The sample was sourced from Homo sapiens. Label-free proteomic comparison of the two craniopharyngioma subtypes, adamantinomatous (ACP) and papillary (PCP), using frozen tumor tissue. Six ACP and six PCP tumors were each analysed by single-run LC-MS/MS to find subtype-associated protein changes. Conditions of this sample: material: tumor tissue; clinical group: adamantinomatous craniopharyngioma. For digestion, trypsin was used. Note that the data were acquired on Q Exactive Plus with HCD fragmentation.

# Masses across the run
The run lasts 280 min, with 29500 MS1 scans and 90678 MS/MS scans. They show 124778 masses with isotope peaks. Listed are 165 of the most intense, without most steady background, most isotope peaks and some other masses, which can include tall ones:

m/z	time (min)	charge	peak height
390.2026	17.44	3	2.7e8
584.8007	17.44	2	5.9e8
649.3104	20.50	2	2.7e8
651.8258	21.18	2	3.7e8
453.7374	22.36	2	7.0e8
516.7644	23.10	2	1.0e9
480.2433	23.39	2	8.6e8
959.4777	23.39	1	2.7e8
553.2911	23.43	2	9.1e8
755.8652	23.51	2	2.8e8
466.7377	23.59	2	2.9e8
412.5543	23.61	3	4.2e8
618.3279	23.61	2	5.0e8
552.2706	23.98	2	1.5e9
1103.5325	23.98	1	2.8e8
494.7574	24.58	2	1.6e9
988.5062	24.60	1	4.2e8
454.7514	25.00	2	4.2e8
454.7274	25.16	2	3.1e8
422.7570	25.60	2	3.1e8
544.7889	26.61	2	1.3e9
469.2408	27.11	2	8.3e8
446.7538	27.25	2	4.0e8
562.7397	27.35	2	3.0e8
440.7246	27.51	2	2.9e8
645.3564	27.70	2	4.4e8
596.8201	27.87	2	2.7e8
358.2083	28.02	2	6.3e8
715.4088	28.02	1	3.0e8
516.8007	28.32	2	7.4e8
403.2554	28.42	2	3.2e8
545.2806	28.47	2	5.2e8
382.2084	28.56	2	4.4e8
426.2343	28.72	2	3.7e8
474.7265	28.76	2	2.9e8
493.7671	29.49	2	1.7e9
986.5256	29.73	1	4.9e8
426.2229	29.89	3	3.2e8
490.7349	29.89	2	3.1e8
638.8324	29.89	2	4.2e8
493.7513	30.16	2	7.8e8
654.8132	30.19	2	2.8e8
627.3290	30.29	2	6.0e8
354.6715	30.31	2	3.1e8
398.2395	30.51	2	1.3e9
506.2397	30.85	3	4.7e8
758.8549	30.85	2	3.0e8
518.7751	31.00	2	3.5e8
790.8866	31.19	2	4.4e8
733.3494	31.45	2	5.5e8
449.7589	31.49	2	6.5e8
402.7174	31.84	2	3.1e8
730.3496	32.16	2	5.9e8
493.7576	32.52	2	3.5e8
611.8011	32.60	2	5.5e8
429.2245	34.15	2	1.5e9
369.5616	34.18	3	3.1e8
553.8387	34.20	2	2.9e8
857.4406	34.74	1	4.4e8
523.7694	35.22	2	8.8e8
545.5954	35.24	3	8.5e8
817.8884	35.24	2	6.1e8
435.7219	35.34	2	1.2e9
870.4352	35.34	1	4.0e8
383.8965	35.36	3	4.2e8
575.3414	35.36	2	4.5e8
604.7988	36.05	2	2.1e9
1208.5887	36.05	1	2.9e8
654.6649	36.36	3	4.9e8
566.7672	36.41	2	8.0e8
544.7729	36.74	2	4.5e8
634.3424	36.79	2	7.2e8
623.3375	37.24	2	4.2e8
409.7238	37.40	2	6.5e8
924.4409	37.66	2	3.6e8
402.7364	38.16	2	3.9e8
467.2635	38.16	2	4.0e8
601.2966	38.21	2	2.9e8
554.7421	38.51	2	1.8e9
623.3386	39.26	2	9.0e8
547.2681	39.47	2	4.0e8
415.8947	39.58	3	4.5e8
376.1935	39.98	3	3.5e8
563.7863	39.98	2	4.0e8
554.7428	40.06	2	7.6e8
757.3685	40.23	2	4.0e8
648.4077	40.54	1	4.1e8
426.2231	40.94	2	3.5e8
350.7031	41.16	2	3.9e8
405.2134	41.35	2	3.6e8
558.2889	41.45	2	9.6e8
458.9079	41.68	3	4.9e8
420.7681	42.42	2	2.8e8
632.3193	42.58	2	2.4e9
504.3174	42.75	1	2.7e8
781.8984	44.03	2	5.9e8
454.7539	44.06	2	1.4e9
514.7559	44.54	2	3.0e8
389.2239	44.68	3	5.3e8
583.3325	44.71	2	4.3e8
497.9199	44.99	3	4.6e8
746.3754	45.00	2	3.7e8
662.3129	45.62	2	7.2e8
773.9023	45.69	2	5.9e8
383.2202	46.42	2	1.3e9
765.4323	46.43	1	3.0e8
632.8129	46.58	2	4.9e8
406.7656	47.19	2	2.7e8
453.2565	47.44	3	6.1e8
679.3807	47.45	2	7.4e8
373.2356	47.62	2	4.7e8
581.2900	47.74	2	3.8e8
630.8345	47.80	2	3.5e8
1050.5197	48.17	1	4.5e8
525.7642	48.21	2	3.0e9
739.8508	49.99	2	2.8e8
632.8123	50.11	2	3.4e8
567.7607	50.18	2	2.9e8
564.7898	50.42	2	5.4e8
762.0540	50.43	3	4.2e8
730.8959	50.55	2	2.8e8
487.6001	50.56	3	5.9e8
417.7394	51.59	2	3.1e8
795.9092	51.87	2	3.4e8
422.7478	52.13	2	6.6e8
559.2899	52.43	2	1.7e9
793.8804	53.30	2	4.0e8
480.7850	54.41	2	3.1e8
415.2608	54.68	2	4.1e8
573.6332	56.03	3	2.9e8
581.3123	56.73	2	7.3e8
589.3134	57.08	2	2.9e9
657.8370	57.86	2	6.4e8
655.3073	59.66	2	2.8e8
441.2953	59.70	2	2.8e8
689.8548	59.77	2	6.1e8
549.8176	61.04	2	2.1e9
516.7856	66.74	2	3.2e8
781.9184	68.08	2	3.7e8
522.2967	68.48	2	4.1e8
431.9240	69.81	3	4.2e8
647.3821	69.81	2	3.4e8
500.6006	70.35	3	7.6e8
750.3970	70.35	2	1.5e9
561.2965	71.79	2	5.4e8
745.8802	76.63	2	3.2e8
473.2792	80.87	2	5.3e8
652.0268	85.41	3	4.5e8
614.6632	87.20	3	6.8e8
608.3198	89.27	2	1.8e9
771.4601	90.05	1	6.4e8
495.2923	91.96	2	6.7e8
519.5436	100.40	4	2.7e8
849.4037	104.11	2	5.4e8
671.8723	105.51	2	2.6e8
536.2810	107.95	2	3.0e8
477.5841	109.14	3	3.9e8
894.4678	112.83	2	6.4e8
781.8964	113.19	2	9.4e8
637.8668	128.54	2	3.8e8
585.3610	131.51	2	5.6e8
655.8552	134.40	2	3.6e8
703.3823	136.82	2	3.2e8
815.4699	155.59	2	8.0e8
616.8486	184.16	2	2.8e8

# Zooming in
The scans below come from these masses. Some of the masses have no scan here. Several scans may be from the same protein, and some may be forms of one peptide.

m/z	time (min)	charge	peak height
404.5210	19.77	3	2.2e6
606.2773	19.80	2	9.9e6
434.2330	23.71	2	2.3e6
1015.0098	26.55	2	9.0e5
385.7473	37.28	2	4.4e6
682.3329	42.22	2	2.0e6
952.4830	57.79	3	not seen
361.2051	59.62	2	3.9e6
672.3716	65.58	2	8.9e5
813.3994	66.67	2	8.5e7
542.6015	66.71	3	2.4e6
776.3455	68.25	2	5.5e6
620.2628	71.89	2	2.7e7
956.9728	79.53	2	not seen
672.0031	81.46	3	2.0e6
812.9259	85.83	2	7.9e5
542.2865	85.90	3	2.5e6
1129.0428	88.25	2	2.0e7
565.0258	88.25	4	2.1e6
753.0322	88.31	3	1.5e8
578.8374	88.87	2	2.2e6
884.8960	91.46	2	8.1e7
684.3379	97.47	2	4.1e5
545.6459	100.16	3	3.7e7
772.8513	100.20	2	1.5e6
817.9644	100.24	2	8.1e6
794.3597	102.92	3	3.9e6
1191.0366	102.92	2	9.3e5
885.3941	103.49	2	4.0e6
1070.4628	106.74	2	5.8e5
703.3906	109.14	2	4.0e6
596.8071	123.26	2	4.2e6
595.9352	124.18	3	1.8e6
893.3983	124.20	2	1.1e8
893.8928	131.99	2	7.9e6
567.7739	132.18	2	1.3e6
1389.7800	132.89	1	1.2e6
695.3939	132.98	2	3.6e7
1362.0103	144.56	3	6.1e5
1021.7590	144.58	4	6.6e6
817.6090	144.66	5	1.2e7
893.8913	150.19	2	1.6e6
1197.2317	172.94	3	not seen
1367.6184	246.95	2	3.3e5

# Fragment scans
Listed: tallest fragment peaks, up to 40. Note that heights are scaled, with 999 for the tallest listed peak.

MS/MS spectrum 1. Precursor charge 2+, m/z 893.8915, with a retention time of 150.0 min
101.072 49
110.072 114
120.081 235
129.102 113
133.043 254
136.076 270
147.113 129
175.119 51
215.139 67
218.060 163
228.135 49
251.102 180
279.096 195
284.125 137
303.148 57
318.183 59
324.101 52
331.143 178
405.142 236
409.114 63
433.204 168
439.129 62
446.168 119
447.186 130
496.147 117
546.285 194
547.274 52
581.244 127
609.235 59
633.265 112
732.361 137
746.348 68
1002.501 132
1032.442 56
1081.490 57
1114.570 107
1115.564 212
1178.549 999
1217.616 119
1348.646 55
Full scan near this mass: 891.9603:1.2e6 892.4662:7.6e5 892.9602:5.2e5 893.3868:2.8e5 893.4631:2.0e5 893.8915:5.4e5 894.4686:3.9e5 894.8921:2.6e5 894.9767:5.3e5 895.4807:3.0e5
Suggested sequence: N[Deamidated]YC[Carbamidomethyl]GLPGEYWLGNDK
Est. probability: 98%
Protein: Fibrinogen beta chain (FGB, P02675)
Ions assigned:
129.102 → y1-H2O
133.043 → imm(C(cam))
136.076 → imm(Y)
147.113 → y1
218.060 → int. C[Carbamidomethyl]G
251.102 → a2
279.096 → b2
284.125 → int. PGE
324.101 → int. YC[Carbamidomethyl]
331.143 → int. C[Carbamidomethyl]GL
433.204 → y4
439.129 → b3
447.186 → int. PGEY
496.147 → b4
546.285 → y5
609.235 → b5
633.265 → int. PGEYW
732.361 → y6
746.348 → int. PGEYWL
1081.490 → y9
1178.549 → y10
1348.646 → y12

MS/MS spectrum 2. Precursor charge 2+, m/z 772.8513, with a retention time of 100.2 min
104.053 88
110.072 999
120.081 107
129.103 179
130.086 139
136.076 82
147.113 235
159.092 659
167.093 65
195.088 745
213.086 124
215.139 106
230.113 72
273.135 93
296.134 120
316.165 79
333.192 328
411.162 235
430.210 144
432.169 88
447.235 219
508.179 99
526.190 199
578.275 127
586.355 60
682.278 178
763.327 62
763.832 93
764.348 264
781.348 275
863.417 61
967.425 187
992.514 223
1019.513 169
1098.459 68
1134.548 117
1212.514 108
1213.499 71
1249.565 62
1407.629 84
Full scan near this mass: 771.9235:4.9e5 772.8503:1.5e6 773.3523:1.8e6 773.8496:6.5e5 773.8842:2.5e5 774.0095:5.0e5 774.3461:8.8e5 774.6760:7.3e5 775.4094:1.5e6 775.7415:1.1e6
Suggested sequence: HGTDDGVVWMNWK
Est. probability: 99%
Protein: Fibrinogen beta chain (FGB, P02675)
Ions assigned:
104.053 → imm(M)
110.072 → imm(H)
129.103 → y1-H2O
130.086 → y1-NH3
147.113 → y1
159.092 → imm(W)
167.093 → a2
195.088 → b2
296.134 → b3
316.165 → y2-NH3
333.192 → y2
411.162 → b4
430.210 → y3-NH3
432.169 → int. WMN
447.235 → y3
508.179 → b5-H2O
526.190 → b5
578.275 → y4
682.278 → b7
764.348 → y5
781.348 → b8
863.417 → y6
967.425 → b9
1019.513 → y8
1098.459 → b10
1134.548 → y9
1212.514 → b11
1249.565 → y10
1407.629 → y12

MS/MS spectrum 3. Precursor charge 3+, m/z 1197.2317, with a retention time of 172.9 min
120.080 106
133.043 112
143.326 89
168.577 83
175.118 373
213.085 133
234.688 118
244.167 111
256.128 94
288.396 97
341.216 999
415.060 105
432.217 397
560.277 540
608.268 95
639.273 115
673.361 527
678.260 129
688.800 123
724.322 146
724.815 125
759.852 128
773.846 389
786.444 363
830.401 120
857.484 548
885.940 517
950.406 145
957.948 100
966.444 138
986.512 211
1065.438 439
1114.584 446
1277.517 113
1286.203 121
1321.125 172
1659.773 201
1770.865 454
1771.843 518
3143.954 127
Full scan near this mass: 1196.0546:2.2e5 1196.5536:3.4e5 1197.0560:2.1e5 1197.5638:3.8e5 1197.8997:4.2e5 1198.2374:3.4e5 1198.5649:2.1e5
Suggested sequence: APDAGGC[Carbamidomethyl]LHADPDLGVLC[Carbamidomethyl]PTGC[Carbamidomethyl]QLQEALLQQER
Est. probability: 90%
Protein: Fibrinogen beta chain (FGB, P02675)
Ions assigned:
133.043 → imm(C(cam))
175.118 → y1
213.085 → int. PD
256.128 → a3
432.217 → y3
560.277 → y4
639.273 → b13++
673.361 → y5
724.322 → b15++
773.846 → b16++
786.444 → y6
830.401 → b17++
857.484 → y7
885.940 → y15++
950.406 → b10
986.512 → y8
1065.438 → b11
1114.584 → y9
1277.517 → b13
1659.773 → b17
1770.865 → y15

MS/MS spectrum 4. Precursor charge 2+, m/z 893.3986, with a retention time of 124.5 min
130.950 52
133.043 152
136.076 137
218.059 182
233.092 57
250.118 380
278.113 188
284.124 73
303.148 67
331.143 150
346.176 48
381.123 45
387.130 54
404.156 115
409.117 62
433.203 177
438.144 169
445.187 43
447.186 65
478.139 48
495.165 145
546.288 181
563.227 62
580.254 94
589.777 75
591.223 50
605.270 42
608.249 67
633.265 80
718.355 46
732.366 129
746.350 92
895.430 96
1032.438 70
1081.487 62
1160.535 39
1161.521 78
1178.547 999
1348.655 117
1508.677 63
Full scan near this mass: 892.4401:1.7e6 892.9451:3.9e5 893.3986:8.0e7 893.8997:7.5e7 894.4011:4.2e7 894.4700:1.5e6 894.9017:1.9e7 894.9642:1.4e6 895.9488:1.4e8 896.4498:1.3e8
Against scan 1, the neutral mass is about 0.99 Da lighter. Shared peaks include that scan's y4, y5, y6, y9, y10 and y12. Shifted by that mass: scan 1's b2 to 278.113, b3 to 438.144, b4 to 495.165, b5 to 608.249.
Suggested sequence: NYC[Carbamidomethyl]GLPGEYWLGNDK
Est. probability: 99%
Protein: Fibrinogen beta chain (FGB, P02675)
Ions assigned:
133.043 → imm(C(cam))
136.076 → imm(Y)
218.059 → int. C[Carbamidomethyl]G
250.118 → a2
278.113 → b2
284.124 → int. PGE
331.143 → int. C[Carbamidomethyl]GL
381.123 → int. YC[Carbamidomethyl]G
433.203 → y4
438.144 → b3
447.186 → int. PGEY
478.139 → b4-NH3
495.165 → b4
546.288 → y5
580.254 → a5
589.777 → y10++
591.223 → b5-NH3
608.249 → b5
633.265 → int. PGEYW
732.366 → y6
746.350 → int. PGEYWL
895.430 → y7
1081.487 → y9
1160.535 → y10-H2O
1161.521 → y10-NH3
1178.547 → y10
1348.655 → y12
1508.677 → y13

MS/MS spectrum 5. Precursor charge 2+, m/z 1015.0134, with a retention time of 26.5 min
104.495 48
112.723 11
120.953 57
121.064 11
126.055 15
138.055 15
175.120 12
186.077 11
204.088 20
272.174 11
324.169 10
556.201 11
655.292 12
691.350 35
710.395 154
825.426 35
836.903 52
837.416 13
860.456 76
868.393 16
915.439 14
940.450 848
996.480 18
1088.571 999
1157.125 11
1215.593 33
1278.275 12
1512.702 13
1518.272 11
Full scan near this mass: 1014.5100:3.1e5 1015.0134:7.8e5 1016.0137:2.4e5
Suggested sequence: AQRGAEPETMQASTARAPR via the M+1 peak
Est. probability: 30%
Protein: Unconventional myosin-XVB (MYO15B, Q96JP2), if the peptide is right
Ions assigned:
175.120 → y1
272.174 → y2
836.903 → y16++
940.450 → b9
1088.571 → y10
1512.702 → b15-NH3

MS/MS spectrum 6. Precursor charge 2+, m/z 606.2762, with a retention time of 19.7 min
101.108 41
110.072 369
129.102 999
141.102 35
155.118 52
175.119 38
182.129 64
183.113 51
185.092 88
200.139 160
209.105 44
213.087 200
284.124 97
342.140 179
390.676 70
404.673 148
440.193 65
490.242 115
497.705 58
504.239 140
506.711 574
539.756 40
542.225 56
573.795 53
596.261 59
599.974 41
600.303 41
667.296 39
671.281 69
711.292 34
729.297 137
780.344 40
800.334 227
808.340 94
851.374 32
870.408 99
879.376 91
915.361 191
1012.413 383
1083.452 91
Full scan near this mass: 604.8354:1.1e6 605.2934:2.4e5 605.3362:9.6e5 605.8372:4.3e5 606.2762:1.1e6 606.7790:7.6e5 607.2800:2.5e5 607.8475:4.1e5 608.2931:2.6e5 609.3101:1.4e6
Suggested sequence: KAPDAGGC[Carbamidomethyl]LHAD
Est. probability: 99%
Protein: Fibrinogen beta chain (FGB, P02675)
Ions assigned:
101.108 → a1
110.072 → imm(H)
182.129 → b2-H2O
183.113 → b2-NH3
185.092 → int. PD-CO
200.139 → b2
209.105 → int. HA
213.087 → int. PD
284.124 → int. APD
342.140 → y3
497.705 → y10-H2O++
504.239 → b10++
506.711 → y10++
539.756 → b11++
542.225 → y11++
711.292 → y7-H2O
729.297 → y7
800.334 → y8
870.408 → b9
915.361 → y9
1012.413 → y10
1083.452 → y11

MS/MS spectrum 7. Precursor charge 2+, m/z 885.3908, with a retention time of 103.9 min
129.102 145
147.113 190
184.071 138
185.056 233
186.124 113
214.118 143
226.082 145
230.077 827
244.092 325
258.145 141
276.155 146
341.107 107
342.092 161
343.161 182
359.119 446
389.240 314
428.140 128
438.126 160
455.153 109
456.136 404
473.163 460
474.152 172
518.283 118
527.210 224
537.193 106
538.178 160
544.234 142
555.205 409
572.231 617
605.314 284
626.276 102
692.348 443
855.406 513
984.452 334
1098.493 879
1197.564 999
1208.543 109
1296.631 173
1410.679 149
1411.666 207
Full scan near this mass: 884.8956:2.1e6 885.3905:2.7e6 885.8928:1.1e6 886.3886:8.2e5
Suggested sequence: DNENVVNEYSSELEK via the M+1 peak
Est. probability: 90%
Protein: Fibrinogen beta chain (FGB, P02675)
Ions assigned:
129.102 → y1-H2O
147.113 → y1
186.124 → int. NV-CO
214.118 → int. NV
226.082 → int. NE-H2O
230.077 → b2
244.092 → int. NE
258.145 → y2-H2O
276.155 → y2
341.107 → b3-H2O
342.092 → b3-NH3
343.161 → int. ENV
359.119 → b3
389.240 → y3
455.153 → b4-H2O
456.136 → b4-NH3
473.163 → b4
518.283 → y4
544.234 → a5
555.205 → b5-NH3
572.231 → b5
605.314 → y5
692.348 → y6
855.406 → y7
984.452 → y8
1098.493 → y9
1197.564 → y10
1296.631 → y11
1410.679 → y12

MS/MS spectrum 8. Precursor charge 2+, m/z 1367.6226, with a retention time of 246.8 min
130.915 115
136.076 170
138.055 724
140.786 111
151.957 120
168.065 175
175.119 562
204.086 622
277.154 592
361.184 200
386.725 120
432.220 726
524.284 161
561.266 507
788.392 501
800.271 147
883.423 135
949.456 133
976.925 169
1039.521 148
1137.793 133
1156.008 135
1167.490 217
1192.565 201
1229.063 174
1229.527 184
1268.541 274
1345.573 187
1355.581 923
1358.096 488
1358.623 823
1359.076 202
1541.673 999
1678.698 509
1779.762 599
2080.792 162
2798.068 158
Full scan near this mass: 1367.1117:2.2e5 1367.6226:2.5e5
Suggested sequence: IYFAGTETATHWSGYMEGAVEAGER via the M+1 peak
Est. probability: 99%
Protein: Amine oxidase [flavin-containing] B (MAOB, P27338)
Ions assigned:
136.076 → imm(Y)
175.119 → y1
277.154 → b2
361.184 → y3
432.220 → y4
561.266 → y5
788.392 → y8
883.423 → b8
1192.565 → b11
1229.063 → y23++
1268.541 → y12
1355.581 → y13
1358.096 → parent-H2O++
1358.623 → parent-NH3++
1541.673 → y14
1678.698 → y15
1779.762 → y16

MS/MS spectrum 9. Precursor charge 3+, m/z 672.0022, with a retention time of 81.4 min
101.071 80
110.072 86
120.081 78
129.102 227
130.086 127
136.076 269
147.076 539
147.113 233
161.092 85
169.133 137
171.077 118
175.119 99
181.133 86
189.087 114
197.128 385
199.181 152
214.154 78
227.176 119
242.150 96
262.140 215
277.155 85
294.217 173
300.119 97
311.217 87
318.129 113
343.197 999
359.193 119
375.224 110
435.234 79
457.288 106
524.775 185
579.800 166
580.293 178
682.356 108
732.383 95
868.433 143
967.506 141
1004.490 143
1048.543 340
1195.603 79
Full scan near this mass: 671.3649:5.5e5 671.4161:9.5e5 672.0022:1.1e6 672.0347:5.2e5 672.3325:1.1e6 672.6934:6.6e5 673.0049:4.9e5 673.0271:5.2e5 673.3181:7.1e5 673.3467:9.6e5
Suggested sequence: TSEMYLIQPDSSVKPYR
Est. probability: 85%
Protein: Fibrinogen beta chain (FGB, P02675)
Ions assigned:
101.071 → imm(Q)
136.076 → imm(Y)
161.092 → a2
171.077 → b2-H2O
175.119 → y1
189.087 → b2
300.119 → b3-H2O
318.129 → b3
375.224 → y6++
435.234 → y3
524.775 → y9++
579.800 → y10-H2O++
580.293 → y10-NH3++
1048.543 → y9

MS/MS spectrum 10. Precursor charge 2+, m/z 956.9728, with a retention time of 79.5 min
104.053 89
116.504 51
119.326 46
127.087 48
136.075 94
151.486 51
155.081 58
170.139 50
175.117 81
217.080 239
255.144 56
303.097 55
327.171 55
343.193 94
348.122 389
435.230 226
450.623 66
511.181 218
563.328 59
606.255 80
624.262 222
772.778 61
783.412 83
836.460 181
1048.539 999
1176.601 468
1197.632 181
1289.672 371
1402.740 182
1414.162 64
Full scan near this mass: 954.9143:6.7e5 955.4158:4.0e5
Relative to scan 9, this peptide measures about 101.05 Da lighter. The peaks in common include scan 9's y1, y3 and y9. Moved by the same mass: scan 9's b3 to 217.080 (b2 here).
Suggested sequence: SEMYLIQPDSSVKPYR
Est. probability: 99%
Protein: Fibrinogen beta chain (FGB, P02675)
Ions assigned:
104.053 → imm(M)
136.075 → imm(Y)
175.117 → y1
217.080 → b2
348.122 → b3
435.230 → y3
511.181 → b4
563.328 → y4
606.255 → b5-H2O
624.262 → b5
783.412 → y13++
836.460 → y7
1048.539 → y9
1176.601 → y10
1289.672 → y11
1402.740 → y12

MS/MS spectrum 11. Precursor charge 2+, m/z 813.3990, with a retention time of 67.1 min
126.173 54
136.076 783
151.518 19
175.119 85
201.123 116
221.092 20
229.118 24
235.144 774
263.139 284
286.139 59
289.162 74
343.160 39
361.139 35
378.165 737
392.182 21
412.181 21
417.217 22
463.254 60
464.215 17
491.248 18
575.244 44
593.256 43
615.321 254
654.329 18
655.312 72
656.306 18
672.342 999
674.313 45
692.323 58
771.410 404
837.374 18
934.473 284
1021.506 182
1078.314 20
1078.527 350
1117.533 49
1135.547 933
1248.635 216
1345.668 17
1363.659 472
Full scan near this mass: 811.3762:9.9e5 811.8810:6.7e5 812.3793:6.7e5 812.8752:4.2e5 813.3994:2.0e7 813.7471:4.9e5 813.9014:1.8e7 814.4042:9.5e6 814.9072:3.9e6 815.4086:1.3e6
Suggested sequence: YVDLGGSYVGPTQNR
Est. probability: 99%
Protein: Amine oxidase [flavin-containing] B (MAOB, P27338)
Ions assigned:
136.076 → imm(Y)
175.119 → y1
201.123 → int. DL-CO
229.118 → int. DL
235.144 → a2
263.139 → b2
286.139 → int. DLG
289.162 → y2
343.160 → int. DLGG
378.165 → b3
417.217 → y3
463.254 → a4
491.248 → b4
615.321 → y5
654.329 → y6-H2O
655.312 → y6-NH3
672.342 → y6
674.313 → b7-H2O
692.323 → b7
771.410 → y7
837.374 → b8-H2O
934.473 → y8
1021.506 → y9
1078.527 → y10
1117.533 → y11-H2O
1135.547 → y11
1248.635 → y12
1363.659 → y13

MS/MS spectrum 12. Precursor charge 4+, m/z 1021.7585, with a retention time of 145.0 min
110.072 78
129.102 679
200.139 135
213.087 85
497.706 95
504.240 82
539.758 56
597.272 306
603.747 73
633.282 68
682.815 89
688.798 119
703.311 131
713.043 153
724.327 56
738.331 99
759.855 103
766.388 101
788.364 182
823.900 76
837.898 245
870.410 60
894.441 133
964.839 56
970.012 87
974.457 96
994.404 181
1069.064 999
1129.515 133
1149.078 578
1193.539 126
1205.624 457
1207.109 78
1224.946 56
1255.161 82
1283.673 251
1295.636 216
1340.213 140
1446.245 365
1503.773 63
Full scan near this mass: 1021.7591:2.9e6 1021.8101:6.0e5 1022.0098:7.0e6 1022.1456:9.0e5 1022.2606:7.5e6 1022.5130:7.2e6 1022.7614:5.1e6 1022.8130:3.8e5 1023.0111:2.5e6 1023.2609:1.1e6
Relative to scan 6, the neutral mass is about 2872.47 Da heavier. The peaks in common include that scan's b2, b9, b10++ and b11++.
Suggested sequence: KAPDAGGC[Carbamidomethyl]LHADPDLGVLC[Carbamidomethyl]PTGC[Carbamidomethyl]QLQEALLQQERPIR
Est. probability: 90%
Protein: Fibrinogen beta chain (FGB, P02675)
Ions assigned:
110.072 → imm(H)
200.139 → b2
213.087 → int. PD
504.240 → b10++
539.758 → b11++
597.272 → b12++
703.311 → b14++
713.043 → y18+++
759.855 → b15++
766.388 → y19+++
788.364 → b16++
837.898 → b17++
870.410 → b9
894.441 → b18++
970.012 → y16++
974.457 → b19++
1069.064 → y18++
1149.078 → y19++
1193.539 → b12
1205.624 → y20++
1224.946 → y33+++
1255.161 → y21++
1283.673 → y22++
1295.636 → y35+++
1340.213 → y23++
1446.245 → y25++
1503.773 → y26++

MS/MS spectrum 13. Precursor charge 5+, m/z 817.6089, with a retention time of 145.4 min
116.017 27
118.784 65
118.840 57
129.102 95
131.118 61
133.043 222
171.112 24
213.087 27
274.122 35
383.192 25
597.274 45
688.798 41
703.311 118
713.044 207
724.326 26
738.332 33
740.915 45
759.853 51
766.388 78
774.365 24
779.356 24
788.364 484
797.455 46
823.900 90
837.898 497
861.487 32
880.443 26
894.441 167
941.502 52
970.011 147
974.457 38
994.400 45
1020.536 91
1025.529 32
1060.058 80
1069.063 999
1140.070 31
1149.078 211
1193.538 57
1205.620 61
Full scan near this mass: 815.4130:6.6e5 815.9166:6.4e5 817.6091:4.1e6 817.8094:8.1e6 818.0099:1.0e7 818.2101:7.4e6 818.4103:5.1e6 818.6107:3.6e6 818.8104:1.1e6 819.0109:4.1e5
Same neutral mass as scan 12, in a different charge state and at about the same time. The peaks in common include that scan's b18++, b19++, y16++, y18++, y18+++, y19++, y19+++ and y20++.
Suggested sequence: KAPDAGGC[Carbamidomethyl]LHADPDLGVLC[Carbamidomethyl]PTGC[Carbamidomethyl]QLQEALLQQERPIR
Est. probability: 90%
Protein: Fibrinogen beta chain (FGB, P02675)
Ions assigned:
133.043 → imm(C(cam))
171.112 → int. LG
213.087 → int. PD
274.122 → int. C[Carbamidomethyl]L
383.192 → int. PDLG
597.274 → b12++
703.311 → b14++
713.044 → y18+++
740.915 → y12++
759.853 → b15++
766.388 → y19+++
779.356 → b16-H2O++
788.364 → b16++
797.455 → y13++
837.898 → b17++
861.487 → y14++
894.441 → b18++
941.502 → y15++
970.011 → y16++
974.457 → b19++
1020.536 → y17++
1060.058 → y18-H2O++
1069.063 → y18++
1140.070 → y19-H2O++
1149.078 → y19++
1193.538 → b12
1205.620 → y20++

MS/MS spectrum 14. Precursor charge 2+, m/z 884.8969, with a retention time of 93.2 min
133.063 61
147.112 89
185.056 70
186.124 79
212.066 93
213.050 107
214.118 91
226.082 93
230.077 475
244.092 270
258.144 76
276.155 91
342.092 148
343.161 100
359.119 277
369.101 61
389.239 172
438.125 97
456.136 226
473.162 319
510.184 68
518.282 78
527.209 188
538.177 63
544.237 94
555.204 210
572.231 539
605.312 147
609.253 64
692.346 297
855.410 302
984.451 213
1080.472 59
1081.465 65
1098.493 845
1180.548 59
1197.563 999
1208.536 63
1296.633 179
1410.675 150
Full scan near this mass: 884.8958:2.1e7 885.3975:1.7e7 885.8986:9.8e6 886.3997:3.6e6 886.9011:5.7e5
Suggested sequence: DNENVVNEYSSELEK
Est. probability: 99%
Protein: Fibrinogen beta chain (FGB, P02675)
Ions assigned:
147.112 → y1
186.124 → int. NV-CO
212.066 → b2-H2O
213.050 → b2-NH3
214.118 → int. NV
226.082 → int. NE-H2O
230.077 → b2
244.092 → int. NE
258.144 → y2-H2O
276.155 → y2
342.092 → b3-NH3
343.161 → int. ENV
359.119 → b3
389.239 → y3
456.136 → b4-NH3
473.162 → b4
518.282 → y4
544.237 → a5
555.204 → b5-NH3
572.231 → b5
605.312 → y5
692.346 → y6
855.410 → y7
984.451 → y8
1081.465 → y9-NH3
1098.493 → y9
1197.563 → y10
1296.633 → y11
1410.675 → y12

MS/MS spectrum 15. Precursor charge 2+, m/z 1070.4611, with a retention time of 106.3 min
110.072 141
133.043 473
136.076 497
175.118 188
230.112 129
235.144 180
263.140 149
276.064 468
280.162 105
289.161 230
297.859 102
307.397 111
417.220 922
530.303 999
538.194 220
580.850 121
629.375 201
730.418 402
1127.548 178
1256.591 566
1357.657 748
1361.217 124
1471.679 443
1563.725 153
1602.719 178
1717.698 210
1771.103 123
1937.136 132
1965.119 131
Suggested sequence: VYC[Carbamidomethyl]DMNTEN[Ammonia-loss]GGWTVIQNR
Est. probability: 70%
Protein: Fibrinogen beta chain (FGB, P02675), if the peptide is right
Ions assigned:
133.043 → imm(C(cam))
136.076 → imm(Y)
175.118 → y1
235.144 → a2
263.140 → b2
276.064 → int. C[Carbamidomethyl]D
289.161 → y2
417.220 → y3
530.303 → y4
538.194 → b4
629.375 → y5
730.418 → y6
1127.548 → y10
1256.591 → y11
1357.657 → y12
1471.679 → y13
1602.719 → y14

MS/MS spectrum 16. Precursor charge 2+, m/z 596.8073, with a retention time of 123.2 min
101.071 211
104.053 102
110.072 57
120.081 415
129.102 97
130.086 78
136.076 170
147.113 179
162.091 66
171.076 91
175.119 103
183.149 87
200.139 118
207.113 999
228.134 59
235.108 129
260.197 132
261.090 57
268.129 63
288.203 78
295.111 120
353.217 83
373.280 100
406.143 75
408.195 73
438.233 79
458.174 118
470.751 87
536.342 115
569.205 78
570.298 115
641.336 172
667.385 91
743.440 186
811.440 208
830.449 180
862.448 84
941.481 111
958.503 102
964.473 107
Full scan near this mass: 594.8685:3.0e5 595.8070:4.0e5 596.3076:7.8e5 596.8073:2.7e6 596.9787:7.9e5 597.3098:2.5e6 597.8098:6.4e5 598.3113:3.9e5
Suggested sequence: SFQYMYLLK
Est. probability: 99%
Protein: Fibrinogen beta chain (FGB, P02675)
Ions assigned:
101.071 → imm(Q)
104.053 → imm(M)
120.081 → imm(F)
129.102 → y1-H2O
130.086 → y1-NH3
136.076 → imm(Y)
147.113 → y1
207.113 → a2
235.108 → b2
260.197 → y2
295.111 → int. YM
373.280 → y3
408.195 → int. MYL
458.174 → int. YMY
536.342 → y4
667.385 → y5
830.449 → y6
941.481 → y7-NH3
958.503 → y7

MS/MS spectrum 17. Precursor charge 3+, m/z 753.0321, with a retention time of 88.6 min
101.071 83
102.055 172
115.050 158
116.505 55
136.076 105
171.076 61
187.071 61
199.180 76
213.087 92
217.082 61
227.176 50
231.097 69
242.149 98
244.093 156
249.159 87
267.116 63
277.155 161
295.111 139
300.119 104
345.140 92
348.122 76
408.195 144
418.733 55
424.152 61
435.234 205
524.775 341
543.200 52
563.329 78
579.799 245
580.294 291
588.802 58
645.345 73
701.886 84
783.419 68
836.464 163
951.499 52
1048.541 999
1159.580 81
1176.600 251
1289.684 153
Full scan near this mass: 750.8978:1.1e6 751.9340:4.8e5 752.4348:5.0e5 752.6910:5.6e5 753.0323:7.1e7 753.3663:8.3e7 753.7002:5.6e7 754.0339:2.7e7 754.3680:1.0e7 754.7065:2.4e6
Against scan 9, this peptide measures about 243.09 Da heavier. Recurring here: scan 9's y3, y9 and y9++.
Suggested sequence: GGETSEMYLIQPDSSVKPYR
Est. probability: 99%
Protein: Fibrinogen beta chain (FGB, P02675)
Ions assigned:
101.071 → imm(Q)
102.055 → imm(E)
115.050 → b2
136.076 → imm(Y)
187.071 → int. GE
199.180 → int. LI-CO
213.087 → int. PD
217.082 → int. SE
227.176 → int. LI
231.097 → int. ET
242.149 → int. IQ
244.093 → b3
249.159 → int. YL-CO
267.116 → int. MY-CO
277.155 → int. YL
295.111 → int. MY
300.119 → int. PDS
345.140 → b4
348.122 → int. SEM
408.195 → int. MYL
418.733 → y7++
424.152 → int. EMY
435.234 → y3
524.775 → y9++
543.200 → b6-H2O
563.329 → y4
579.799 → y10-H2O++
580.294 → y10-NH3++
588.802 → y10++
645.345 → y11++
701.886 → y12++
783.419 → y13++
836.464 → y7
1048.541 → y9
1159.580 → y10-NH3
1176.600 → y10
1289.684 → y11

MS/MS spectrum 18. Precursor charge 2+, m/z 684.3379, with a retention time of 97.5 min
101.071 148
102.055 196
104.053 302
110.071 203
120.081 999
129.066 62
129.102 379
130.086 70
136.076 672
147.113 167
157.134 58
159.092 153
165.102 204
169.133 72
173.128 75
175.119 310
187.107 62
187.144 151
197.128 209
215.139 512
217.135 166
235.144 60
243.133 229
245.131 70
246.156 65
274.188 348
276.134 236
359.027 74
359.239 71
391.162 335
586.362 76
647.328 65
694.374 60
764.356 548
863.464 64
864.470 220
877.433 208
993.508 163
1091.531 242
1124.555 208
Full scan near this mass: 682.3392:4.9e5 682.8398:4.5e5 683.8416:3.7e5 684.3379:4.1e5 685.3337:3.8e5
Suggested sequence: FQDVLPYDDVR via the M+1 peak
Est. probability: 99%
Protein: Tyrosine-protein phosphatase non-receptor type 21 (PTPN21, Q16825)
Ions assigned:
101.071 → imm(Q)
120.081 → imm(F)
136.076 → imm(Y)
175.119 → y1
274.188 → y2
276.134 → b2
391.162 → b3
764.356 → y6
877.433 → y7
1091.531 → y9

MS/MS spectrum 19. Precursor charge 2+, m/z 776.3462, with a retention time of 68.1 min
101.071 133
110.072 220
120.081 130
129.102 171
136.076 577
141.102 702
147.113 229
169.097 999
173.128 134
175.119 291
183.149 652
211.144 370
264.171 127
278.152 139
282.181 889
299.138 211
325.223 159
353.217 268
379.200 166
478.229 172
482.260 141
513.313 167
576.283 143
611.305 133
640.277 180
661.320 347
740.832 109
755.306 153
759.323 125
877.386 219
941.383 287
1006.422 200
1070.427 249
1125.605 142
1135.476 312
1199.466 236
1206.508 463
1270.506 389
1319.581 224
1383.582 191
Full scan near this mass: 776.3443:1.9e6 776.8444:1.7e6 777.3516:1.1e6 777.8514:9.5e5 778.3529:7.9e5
Suggested sequence: APLAEEWDNM[Oxidation]TMK
Est. probability: 99%
Protein: Amine oxidase [flavin-containing] B (MAOB, P27338)
Ions assigned:
129.102 → y1-H2O
141.102 → a2
147.113 → y1
169.097 → b2
183.149 → int. PL-CO
211.144 → int. PL
264.171 → b3-H2O
278.152 → y2
282.181 → b3
325.223 → a4
353.217 → b4
379.200 → y3
482.260 → b5
576.283 → y5-CH4SO
611.305 → b6
640.277 → y5
740.832 → y12++
755.306 → y6
877.386 → y7-CH4SO
941.383 → y7
1006.422 → y8-CH4SO
1070.427 → y8
1135.476 → y9-CH4SO
1199.466 → y9
1206.508 → y10-CH4SO
1270.506 → y10
1383.582 → y11

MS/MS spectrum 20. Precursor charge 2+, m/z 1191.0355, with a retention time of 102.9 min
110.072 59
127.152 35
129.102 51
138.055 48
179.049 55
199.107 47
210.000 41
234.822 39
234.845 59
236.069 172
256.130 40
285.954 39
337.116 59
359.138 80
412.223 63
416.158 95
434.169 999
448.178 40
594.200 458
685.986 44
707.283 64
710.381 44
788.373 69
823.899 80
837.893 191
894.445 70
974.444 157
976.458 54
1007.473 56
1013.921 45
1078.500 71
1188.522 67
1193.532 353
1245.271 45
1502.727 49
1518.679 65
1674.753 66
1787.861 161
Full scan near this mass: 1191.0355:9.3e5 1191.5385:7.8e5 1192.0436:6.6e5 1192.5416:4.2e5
Against scan 12, this peptide measures about 1702.95 Da lighter. Recurring here: that scan's b12, b16++, b17++, b18++ and b19++.
Suggested sequence: KAPDAGGC[Carbamidomethyl]LHADPDLGVLC[Carbamidomethyl]PTGC[Carbamidomethyl]
Est. probability: 99%
Protein: Fibrinogen beta chain (FGB, P02675)
Ions assigned:
110.072 → imm(H)
179.049 → y1
199.107 → int. PT
236.069 → y2
256.130 → int. PTG
337.116 → y3
359.138 → int. C[Carbamidomethyl]PT
412.223 → b4
416.158 → y4-H2O
434.169 → y4
594.200 → y5
707.283 → y6
788.373 → b16++
837.893 → b17++
894.445 → b18++
974.444 → b19++
976.458 → y9
1007.473 → b10
1078.500 → b11
1188.522 → y11
1193.532 → b12
1518.679 → b15
1787.861 → b18

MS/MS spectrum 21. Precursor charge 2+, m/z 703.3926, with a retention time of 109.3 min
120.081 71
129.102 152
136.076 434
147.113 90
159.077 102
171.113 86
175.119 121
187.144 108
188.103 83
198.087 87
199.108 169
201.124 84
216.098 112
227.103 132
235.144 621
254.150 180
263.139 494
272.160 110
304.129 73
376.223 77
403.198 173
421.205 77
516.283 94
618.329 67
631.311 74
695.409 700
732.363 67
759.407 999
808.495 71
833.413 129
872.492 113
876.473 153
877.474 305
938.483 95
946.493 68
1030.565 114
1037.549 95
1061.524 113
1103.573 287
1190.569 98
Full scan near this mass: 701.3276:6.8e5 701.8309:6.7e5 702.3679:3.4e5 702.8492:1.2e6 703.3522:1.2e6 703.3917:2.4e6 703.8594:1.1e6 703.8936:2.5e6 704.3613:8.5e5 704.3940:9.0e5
Suggested sequence: YVISAIPPTLGM[Oxidation]K
Est. probability: 90%
Protein: Amine oxidase [flavin-containing] B (MAOB, P27338)
Ions assigned:
129.102 → y1-H2O
136.076 → imm(Y)
147.113 → y1
159.077 → int. SA
171.113 → int. LG
199.108 → int. PT
201.124 → int. IS
235.144 → a2
254.150 → int. ISA-H2O
263.139 → b2
272.160 → int. ISA
376.223 → b3
516.283 → b5-H2O
695.409 → y7-CH4SO
759.407 → y7
808.495 → y8-CH4SO
872.492 → y8
1030.565 → y10

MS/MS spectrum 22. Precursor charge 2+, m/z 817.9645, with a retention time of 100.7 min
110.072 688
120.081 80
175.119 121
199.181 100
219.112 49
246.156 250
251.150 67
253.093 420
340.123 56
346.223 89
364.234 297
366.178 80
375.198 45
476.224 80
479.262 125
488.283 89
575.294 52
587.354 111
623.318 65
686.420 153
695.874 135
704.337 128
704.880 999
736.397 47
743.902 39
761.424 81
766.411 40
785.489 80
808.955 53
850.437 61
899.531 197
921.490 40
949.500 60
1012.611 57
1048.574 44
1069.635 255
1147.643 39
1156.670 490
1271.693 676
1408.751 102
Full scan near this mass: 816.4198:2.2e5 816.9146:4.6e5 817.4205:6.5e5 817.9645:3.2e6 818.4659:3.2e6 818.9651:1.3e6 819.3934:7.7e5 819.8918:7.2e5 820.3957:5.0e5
Suggested sequence: LLHDSGLNVVVLEAR
Est. probability: 99%
Protein: Amine oxidase [flavin-containing] B (MAOB, P27338)
Ions assigned:
110.072 → imm(H)
175.119 → y1
199.181 → a2
246.156 → y2
251.150 → int. LH
253.093 → int. HD
340.123 → int. HDS
346.223 → b3-H2O
364.234 → b3
366.178 → int. LHD
375.198 → y3
479.262 → b4
488.283 → y4
587.354 → y5
623.318 → b6
686.420 → y6
695.874 → y13-H2O++
704.880 → y13++
736.397 → b7
761.424 → y14++
785.489 → y7
808.955 → parent-H2O++
850.437 → b8
899.531 → y8
949.500 → b9
1012.611 → y9
1048.574 → b10
1069.635 → y10
1147.643 → b11
1156.670 → y11
1271.693 → y12
1408.751 → y13

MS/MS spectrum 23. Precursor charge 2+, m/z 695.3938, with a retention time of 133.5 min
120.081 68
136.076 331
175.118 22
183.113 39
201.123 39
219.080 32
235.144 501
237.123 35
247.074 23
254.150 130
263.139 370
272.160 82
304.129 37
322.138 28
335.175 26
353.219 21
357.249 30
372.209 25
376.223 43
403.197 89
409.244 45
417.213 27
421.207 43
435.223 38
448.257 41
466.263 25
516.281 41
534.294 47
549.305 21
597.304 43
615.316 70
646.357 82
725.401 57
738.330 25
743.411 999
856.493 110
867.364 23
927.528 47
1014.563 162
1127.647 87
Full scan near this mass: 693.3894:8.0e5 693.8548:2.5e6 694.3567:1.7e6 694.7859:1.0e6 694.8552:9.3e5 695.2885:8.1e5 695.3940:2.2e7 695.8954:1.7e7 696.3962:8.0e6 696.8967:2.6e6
Relative to scan 21, the neutral mass is about 16.00 Da lighter. Shared peaks include scan 21's b2 and b3. Shifted by that mass: scan 21's y7 to 743.411, y8 to 856.493, y10 to 1014.563.
Suggested sequence: YVISAIPPTLGMK
Est. probability: 99%
Protein: Amine oxidase [flavin-containing] B (MAOB, P27338)
Ions assigned:
136.076 → imm(Y)
183.113 → int. IS-H2O
201.123 → int. IS
235.144 → a2
254.150 → int. ISA-H2O
263.139 → b2
272.160 → int. ISA
335.175 → y3
372.209 → y7++
376.223 → b3
403.197 → int. TLGM
409.244 → int. IPPT
448.257 → y4
466.263 → int. PPTLG
516.281 → b5-H2O
534.294 → b5
549.305 → y5
597.304 → int. PPTLGM
646.357 → y6
725.401 → y7-H2O
743.411 → y7
856.493 → y8
927.528 → y9
1014.563 → y10
1127.647 → y11

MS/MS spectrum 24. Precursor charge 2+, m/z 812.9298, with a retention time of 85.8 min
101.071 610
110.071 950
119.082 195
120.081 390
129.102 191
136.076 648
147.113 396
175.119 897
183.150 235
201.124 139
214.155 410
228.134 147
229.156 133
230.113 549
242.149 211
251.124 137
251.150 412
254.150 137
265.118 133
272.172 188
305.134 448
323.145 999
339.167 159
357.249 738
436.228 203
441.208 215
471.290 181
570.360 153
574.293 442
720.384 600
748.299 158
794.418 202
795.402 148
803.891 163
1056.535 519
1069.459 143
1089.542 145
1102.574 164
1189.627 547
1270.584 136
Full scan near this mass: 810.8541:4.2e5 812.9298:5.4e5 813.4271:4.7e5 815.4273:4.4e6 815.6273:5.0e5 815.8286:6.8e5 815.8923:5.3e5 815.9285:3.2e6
Suggested sequence: GQHLSDAFAQVNPLK
Est. probability: 99%
Protein: Glutathione S-transferase theta-1 (GSTT1, P30711)
Ions assigned:
101.071 → imm(Q)
110.071 → imm(H)
120.081 → imm(F)
129.102 → y1-H2O
147.113 → y1
201.124 → int. LS
228.134 → int. QV
251.150 → int. HL
305.134 → b3-H2O
323.145 → b3
357.249 → y3
436.228 → b4
471.290 → y4
570.360 → y5
720.384 → y13++
1102.574 → y10
1189.627 → y11

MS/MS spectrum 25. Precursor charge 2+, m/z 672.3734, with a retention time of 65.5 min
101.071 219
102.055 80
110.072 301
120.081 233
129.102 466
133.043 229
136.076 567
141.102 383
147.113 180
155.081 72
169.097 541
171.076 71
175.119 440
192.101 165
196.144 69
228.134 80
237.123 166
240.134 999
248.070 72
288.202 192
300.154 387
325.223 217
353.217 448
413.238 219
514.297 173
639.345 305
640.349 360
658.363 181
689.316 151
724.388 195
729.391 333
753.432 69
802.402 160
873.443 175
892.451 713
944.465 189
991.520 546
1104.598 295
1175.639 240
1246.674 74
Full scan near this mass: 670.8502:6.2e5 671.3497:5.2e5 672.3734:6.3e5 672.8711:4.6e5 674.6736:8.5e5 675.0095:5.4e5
Suggested sequence: PAALVYSQPEIR
Est. probability: 99%
Protein: Tyrosine-protein phosphatase non-receptor type 21 (PTPN21, Q16825)
Ions assigned:
101.071 → imm(Q)
102.055 → imm(E)
136.076 → imm(Y)
141.102 → a2
169.097 → b2
175.119 → y1
240.134 → b3
288.202 → y2
325.223 → a4
353.217 → b4
514.297 → y4
729.391 → y6
892.451 → y7
991.520 → y8
1104.598 → y9
1175.639 → y10
1246.674 → y11

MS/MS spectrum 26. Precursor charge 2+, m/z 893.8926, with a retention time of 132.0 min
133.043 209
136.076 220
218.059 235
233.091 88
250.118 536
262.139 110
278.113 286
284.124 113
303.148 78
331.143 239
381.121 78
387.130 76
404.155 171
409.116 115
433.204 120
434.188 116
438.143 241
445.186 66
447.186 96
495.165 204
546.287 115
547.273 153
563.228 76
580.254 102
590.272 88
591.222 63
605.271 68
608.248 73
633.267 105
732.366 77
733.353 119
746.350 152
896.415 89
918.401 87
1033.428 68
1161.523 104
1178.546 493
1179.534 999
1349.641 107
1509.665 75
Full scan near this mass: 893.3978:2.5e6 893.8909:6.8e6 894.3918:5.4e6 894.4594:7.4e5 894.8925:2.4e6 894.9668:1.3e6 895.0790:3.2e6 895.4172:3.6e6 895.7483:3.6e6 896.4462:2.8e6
Against scan 4, the neutral mass is about 0.99 Da heavier. Recurring here: scan 4's b2, b3, b4 and b5. Moved by the same mass: that scan's y4 to 434.188, y5 to 547.273, y6 to 733.353, y7 to 896.415, y10 to 1179.534.
Suggested sequence: NYC[Carbamidomethyl]GLPGEYWLGN[Deamidated]DK
Est. probability: 95%
Protein: Fibrinogen beta chain (FGB, P02675)
Ions assigned:
133.043 → imm(C(cam))
136.076 → imm(Y)
218.059 → int. C[Carbamidomethyl]G
250.118 → a2
262.139 → y2
278.113 → b2
284.124 → int. PGE
331.143 → int. C[Carbamidomethyl]GL
381.121 → int. YC[Carbamidomethyl]G
434.188 → y4
438.143 → b3
447.186 → int. PGEY
495.165 → b4
547.273 → y5
580.254 → a5
590.272 → y10++
591.222 → b5-NH3
608.248 → b5
633.267 → int. PGEYW
733.353 → y6
746.350 → int. PGEYWL
896.415 → y7
1161.523 → y10-H2O
1179.534 → y10
1349.641 → y12
1509.665 → y13

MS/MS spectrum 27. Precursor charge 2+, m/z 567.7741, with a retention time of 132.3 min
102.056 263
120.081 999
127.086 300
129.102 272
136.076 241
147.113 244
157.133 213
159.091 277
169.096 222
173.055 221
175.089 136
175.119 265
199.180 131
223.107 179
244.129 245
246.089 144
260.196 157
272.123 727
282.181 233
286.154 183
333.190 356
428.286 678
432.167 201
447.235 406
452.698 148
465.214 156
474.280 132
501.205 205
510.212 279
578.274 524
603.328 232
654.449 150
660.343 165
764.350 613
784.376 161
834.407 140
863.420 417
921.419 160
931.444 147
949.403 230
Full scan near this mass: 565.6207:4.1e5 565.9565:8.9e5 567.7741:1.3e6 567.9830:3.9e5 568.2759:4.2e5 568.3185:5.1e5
Against scan 2, this peptide measures about 410.15 Da lighter. Shared peaks include that scan's y1, y2, y3, y4, y5 and y6. Shifted by that mass: scan 2's b7 to 272.123 (b3 here).
Suggested sequence: DGVVWMNWK
Est. probability: 99%
Protein: Fibrinogen beta chain (FGB, P02675)
Ions assigned:
129.102 → y1-H2O
147.113 → y1
159.091 → imm(W)
173.055 → b2
244.129 → a3
272.123 → b3
333.190 → y2
432.167 → int. WMN
447.235 → y3
578.274 → y4
764.350 → y5
863.420 → y6

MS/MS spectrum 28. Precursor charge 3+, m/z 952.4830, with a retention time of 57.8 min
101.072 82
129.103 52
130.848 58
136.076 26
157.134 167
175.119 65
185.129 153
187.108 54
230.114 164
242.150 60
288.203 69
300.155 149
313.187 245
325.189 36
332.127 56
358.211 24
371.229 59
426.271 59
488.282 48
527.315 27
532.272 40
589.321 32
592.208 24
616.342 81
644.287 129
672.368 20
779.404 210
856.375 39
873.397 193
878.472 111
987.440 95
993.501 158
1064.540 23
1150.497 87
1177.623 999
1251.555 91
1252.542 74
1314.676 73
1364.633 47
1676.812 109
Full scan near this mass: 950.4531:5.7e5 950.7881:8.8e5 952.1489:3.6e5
Suggested sequence: LAKTSDVYWVLQDPVYEDLLSENR via the M+2 peak
Est. probability: 40%
Other candidates: LAKTSDVYWLVQDPVYEDLLSENR via the M+2 peak, 10%
Protein: N-acetylneuraminate (7)9-O-acetyltransferase (CASD1, Q96PB1), if the peptide is right
Ions assigned, taking the likeliest candidate:
101.072 → imm(Q)
136.076 → imm(Y)
157.134 → a2
175.119 → y1
185.129 → b2
242.150 → b5-H2O++
300.155 → b6-NH3++
616.342 → b6
878.472 → b8
1064.540 → b9

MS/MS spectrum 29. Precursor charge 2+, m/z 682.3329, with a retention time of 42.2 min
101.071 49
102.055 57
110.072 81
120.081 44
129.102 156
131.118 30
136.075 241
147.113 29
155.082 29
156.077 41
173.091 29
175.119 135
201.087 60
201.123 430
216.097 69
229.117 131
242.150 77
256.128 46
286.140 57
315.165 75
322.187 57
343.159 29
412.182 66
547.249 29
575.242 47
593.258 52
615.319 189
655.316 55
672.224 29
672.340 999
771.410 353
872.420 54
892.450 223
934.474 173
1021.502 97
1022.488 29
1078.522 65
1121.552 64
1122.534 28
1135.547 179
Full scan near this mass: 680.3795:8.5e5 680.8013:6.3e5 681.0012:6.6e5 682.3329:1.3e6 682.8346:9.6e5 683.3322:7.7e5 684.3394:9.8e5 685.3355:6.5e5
Relative to scan 11, the neutral mass is about 262.13 Da lighter. Recurring here: scan 11's y1, y5, y6, y7, y8, y9, y10 and y11. Shifted by that mass: that scan's b4 to 229.117 (b2 here).
Suggested sequence: DLGGSYVGPTQNR
Est. probability: 99%
Protein: Amine oxidase [flavin-containing] B (MAOB, P27338)
Ions assigned:
101.071 → imm(Q)
136.075 → imm(Y)
155.082 → int. GP
175.119 → y1
201.123 → a2
229.117 → b2
256.128 → int. GPT
286.140 → b3
315.165 → a4
343.159 → b4
412.182 → b5-H2O
575.242 → b6-H2O
593.258 → b6
615.319 → y5
655.316 → y6-NH3
672.340 → y6
771.410 → y7
934.474 → y8
1021.502 → y9
1078.522 → y10
1135.547 → y11

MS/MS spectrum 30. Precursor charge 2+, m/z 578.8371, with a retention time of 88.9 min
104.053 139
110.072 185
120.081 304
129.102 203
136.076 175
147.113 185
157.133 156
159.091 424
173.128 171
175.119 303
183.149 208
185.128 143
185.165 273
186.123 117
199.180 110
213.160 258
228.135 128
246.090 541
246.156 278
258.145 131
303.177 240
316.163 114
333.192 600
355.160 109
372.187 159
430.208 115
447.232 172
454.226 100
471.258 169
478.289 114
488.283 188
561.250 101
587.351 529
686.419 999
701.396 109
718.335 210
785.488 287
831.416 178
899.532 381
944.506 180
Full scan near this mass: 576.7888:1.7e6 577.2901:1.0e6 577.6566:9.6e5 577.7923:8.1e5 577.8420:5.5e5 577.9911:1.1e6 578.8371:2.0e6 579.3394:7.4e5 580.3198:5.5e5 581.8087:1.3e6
Against scan 22, the neutral mass is about 478.25 Da lighter. Shared peaks include scan 22's y1, y2, y4, y5, y6, y7 and y8. Shifted by that mass: scan 22's b7 to 258.145 (b3 here), b8 to 372.187 (b4 here).
Suggested sequence: SGLNVVVLEAR
Est. probability: 99%
Protein: Amine oxidase [flavin-containing] B (MAOB, P27338)
Ions assigned:
175.119 → y1
246.156 → y2
258.145 → b3
355.160 → b4-NH3
372.187 → b4
454.226 → b5-NH3
471.258 → b5
488.283 → y4
587.351 → y5
686.419 → y6
785.488 → y7
899.532 → y8

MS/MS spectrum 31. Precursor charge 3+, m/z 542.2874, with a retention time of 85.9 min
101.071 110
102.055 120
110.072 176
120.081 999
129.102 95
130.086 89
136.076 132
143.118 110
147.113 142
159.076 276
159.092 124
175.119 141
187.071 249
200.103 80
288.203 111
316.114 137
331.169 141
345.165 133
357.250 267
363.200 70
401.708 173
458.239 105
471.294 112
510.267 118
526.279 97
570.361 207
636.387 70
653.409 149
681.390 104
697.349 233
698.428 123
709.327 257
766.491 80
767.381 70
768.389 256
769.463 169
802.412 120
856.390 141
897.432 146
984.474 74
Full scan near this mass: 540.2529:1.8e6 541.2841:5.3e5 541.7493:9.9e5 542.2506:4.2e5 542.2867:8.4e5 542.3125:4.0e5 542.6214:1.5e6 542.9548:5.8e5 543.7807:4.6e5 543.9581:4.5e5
The same neutral mass as scan 24, in a different charge state and at about the same time. Shared peaks include scan 24's y1, y3, y4 and y5.
Suggested sequence: GQHLSDAFAQVNPLK
Est. probability: 99%
Protein: Glutathione S-transferase theta-1 (GSTT1, P30711)
Ions assigned:
101.071 → imm(Q)
110.072 → imm(H)
120.081 → imm(F)
129.102 → y1-H2O
130.086 → y1-NH3
147.113 → y1
159.076 → int. DA-CO
187.071 → int. DA
200.103 → int. AQ
357.250 → y3
471.294 → y4
570.361 → y5
681.390 → y6-NH3
709.327 → b7
769.463 → y7
856.390 → b8

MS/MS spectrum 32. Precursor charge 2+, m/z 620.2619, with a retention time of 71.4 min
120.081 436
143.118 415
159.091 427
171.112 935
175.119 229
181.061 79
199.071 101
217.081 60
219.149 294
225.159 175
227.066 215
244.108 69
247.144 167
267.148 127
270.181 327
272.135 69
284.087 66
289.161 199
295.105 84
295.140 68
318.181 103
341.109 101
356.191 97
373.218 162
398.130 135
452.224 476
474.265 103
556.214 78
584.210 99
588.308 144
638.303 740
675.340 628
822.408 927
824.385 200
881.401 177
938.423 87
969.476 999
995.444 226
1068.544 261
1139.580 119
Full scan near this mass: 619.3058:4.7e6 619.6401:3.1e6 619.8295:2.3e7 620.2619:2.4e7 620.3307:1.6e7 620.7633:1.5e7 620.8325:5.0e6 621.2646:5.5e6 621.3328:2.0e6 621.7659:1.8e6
Suggested sequence: EDGGGWWYNR
Est. probability: 99%
Protein: Fibrinogen beta chain (FGB, P02675)
Ions assigned:
159.091 → imm(W)
175.119 → y1
217.081 → a2
227.066 → b2-H2O
272.135 → y2-NH3
284.087 → b3-H2O
289.161 → y2
341.109 → b4-H2O
398.130 → b5-H2O
452.224 → y3
584.210 → b6-H2O
638.303 → y4
824.385 → y5
881.401 → y6
938.423 → y7
995.444 → y8
Probably mixed in: VAVFFSNTPTR [z=2] - b2 171.112, b3 270.181, y3 373.218, y4 474.265, y5 588.308, y6 675.340, y7 822.408, y8 969.476, y9 1068.544, y10 1139.580

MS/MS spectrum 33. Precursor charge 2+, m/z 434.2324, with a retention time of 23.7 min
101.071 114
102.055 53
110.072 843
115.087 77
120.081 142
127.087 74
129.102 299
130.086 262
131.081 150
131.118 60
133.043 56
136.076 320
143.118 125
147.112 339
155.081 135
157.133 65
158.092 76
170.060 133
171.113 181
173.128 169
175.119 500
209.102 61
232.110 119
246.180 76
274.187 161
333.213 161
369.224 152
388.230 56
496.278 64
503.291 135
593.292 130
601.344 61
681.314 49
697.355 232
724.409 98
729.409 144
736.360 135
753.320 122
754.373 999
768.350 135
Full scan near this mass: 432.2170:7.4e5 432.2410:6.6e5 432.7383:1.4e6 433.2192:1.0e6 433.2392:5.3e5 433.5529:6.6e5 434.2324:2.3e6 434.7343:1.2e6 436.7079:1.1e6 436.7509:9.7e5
Suggested sequence: IGSNYSVK
Est. probability: 99%
Protein: Sulfide:quinone oxidoreductase, mitochondrial (SQOR, Q9Y6N5)
Ions assigned:
129.102 → y1-H2O
130.086 → y1-NH3
136.076 → imm(Y)
143.118 → a2
147.112 → y1
171.113 → b2
246.180 → y2
333.213 → y3
496.278 → y4
593.292 → y5-NH3
697.355 → y6
736.360 → y7-H2O
754.373 → y7

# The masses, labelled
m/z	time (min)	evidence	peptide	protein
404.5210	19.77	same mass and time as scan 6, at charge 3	KAPDAGGC[Carbamidomethyl]LHAD	FGB
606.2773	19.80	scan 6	KAPDAGGC[Carbamidomethyl]LHAD	FGB
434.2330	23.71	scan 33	IGSNYSVK	SQOR
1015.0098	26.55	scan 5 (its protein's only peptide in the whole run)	AQRGAEPETMQASTARAPR via the M+1 peak (only a guess)	MYO15B, if the peptide is right (rests on one peptide)
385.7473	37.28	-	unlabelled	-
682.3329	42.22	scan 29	DLGGSYVGPTQNR	MAOB
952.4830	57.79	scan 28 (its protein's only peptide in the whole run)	LAKTSDVYWVLQDPVYEDLLSENR via the M+2 peak (only a guess)	CASD1, if the peptide is right (rests on one peptide)
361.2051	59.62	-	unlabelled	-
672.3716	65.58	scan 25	PAALVYSQPEIR	PTPN21
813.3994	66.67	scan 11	YVDLGGSYVGPTQNR	MAOB
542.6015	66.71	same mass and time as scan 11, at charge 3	YVDLGGSYVGPTQNR	MAOB
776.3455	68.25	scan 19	APLAEEWDNM[Oxidation]TMK	MAOB
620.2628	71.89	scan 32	EDGGGWWYNR	FGB
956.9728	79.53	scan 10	SEMYLIQPDSSVKPYR	FGB
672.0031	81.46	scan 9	TSEMYLIQPDSSVKPYR	FGB
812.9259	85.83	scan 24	GQHLSDAFAQVNPLK	GSTT1
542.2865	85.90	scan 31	GQHLSDAFAQVNPLK	GSTT1
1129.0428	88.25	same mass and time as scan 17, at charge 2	GGETSEMYLIQPDSSVKPYR	FGB
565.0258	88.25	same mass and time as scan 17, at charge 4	GGETSEMYLIQPDSSVKPYR	FGB
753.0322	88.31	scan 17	GGETSEMYLIQPDSSVKPYR	FGB
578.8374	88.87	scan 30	SGLNVVVLEAR	MAOB
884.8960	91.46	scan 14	DNENVVNEYSSELEK	FGB
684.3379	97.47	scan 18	FQDVLPYDDVR via the M+1 peak	PTPN21
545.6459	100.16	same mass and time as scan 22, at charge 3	LLHDSGLNVVVLEAR	MAOB
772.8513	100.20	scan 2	HGTDDGVVWMNWK	FGB
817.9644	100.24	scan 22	LLHDSGLNVVVLEAR	MAOB
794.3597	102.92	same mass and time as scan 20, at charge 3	KAPDAGGC[Carbamidomethyl]LHADPDLGVLC[Carbamidomethyl]PTGC[Carbamidomethyl]	FGB
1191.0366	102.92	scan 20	KAPDAGGC[Carbamidomethyl]LHADPDLGVLC[Carbamidomethyl]PTGC[Carbamidomethyl]	FGB
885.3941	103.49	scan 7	DNENVVNEYSSELEK via the M+1 peak	FGB
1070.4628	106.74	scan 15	VYC[Carbamidomethyl]DMNTEN[Ammonia-loss]GGWTVIQNR (uncertain)	FGB, if the peptide is right
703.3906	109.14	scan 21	YVISAIPPTLGM[Oxidation]K	MAOB
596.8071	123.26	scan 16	SFQYMYLLK	FGB
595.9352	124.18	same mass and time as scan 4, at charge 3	NYC[Carbamidomethyl]GLPGEYWLGNDK	FGB
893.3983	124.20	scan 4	NYC[Carbamidomethyl]GLPGEYWLGNDK	FGB
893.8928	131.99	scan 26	NYC[Carbamidomethyl]GLPGEYWLGN[Deamidated]DK	FGB
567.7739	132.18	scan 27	DGVVWMNWK	FGB
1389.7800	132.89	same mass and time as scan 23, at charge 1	YVISAIPPTLGMK	MAOB
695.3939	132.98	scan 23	YVISAIPPTLGMK	MAOB
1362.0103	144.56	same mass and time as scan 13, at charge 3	KAPDAGGC[Carbamidomethyl]LHADPDLGVLC[Carbamidomethyl]PTGC[Carbamidomethyl]QLQEALLQQERPIR	FGB
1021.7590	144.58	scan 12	KAPDAGGC[Carbamidomethyl]LHADPDLGVLC[Carbamidomethyl]PTGC[Carbamidomethyl]QLQEALLQQERPIR	FGB
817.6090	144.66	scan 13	KAPDAGGC[Carbamidomethyl]LHADPDLGVLC[Carbamidomethyl]PTGC[Carbamidomethyl]QLQEALLQQERPIR	FGB
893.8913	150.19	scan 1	N[Deamidated]YC[Carbamidomethyl]GLPGEYWLGNDK	FGB
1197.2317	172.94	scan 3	APDAGGC[Carbamidomethyl]LHADPDLGVLC[Carbamidomethyl]PTGC[Carbamidomethyl]QLQEALLQQER	FGB
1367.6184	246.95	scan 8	IYFAGTETATHWSGYMEGAVEAGER via the M+1 peak	MAOB

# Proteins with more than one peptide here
- Scans 1, 2, 3, 4, 6, 7, 9, 10, 12, 13, 14, 16, 17, 20, 26, 27 and 32: 13 peptides of Fibrinogen beta chain (FGB, P02675). These scans cover residues 88-124, 144-152, 164-178, 248-267, 314-328, 427-436 and 459-471 of its 491 residues. Scan 15 may belong here too.
- Scans 8, 11, 19, 21, 22, 23, 29 and 30: 7 peptides of Amine oxidase [flavin-containing] B (MAOB, P27338). These scans cover residues 22-36, 53-67, 137-149, 259-271 and 421-445 of its 520 residues.
- Scans 18 and 25: 2 peptides of Tyrosine-protein phosphatase non-receptor type 21 (PTPN21, Q16825). These scans cover residues 486-497 and 927-937 of its 1174 residues.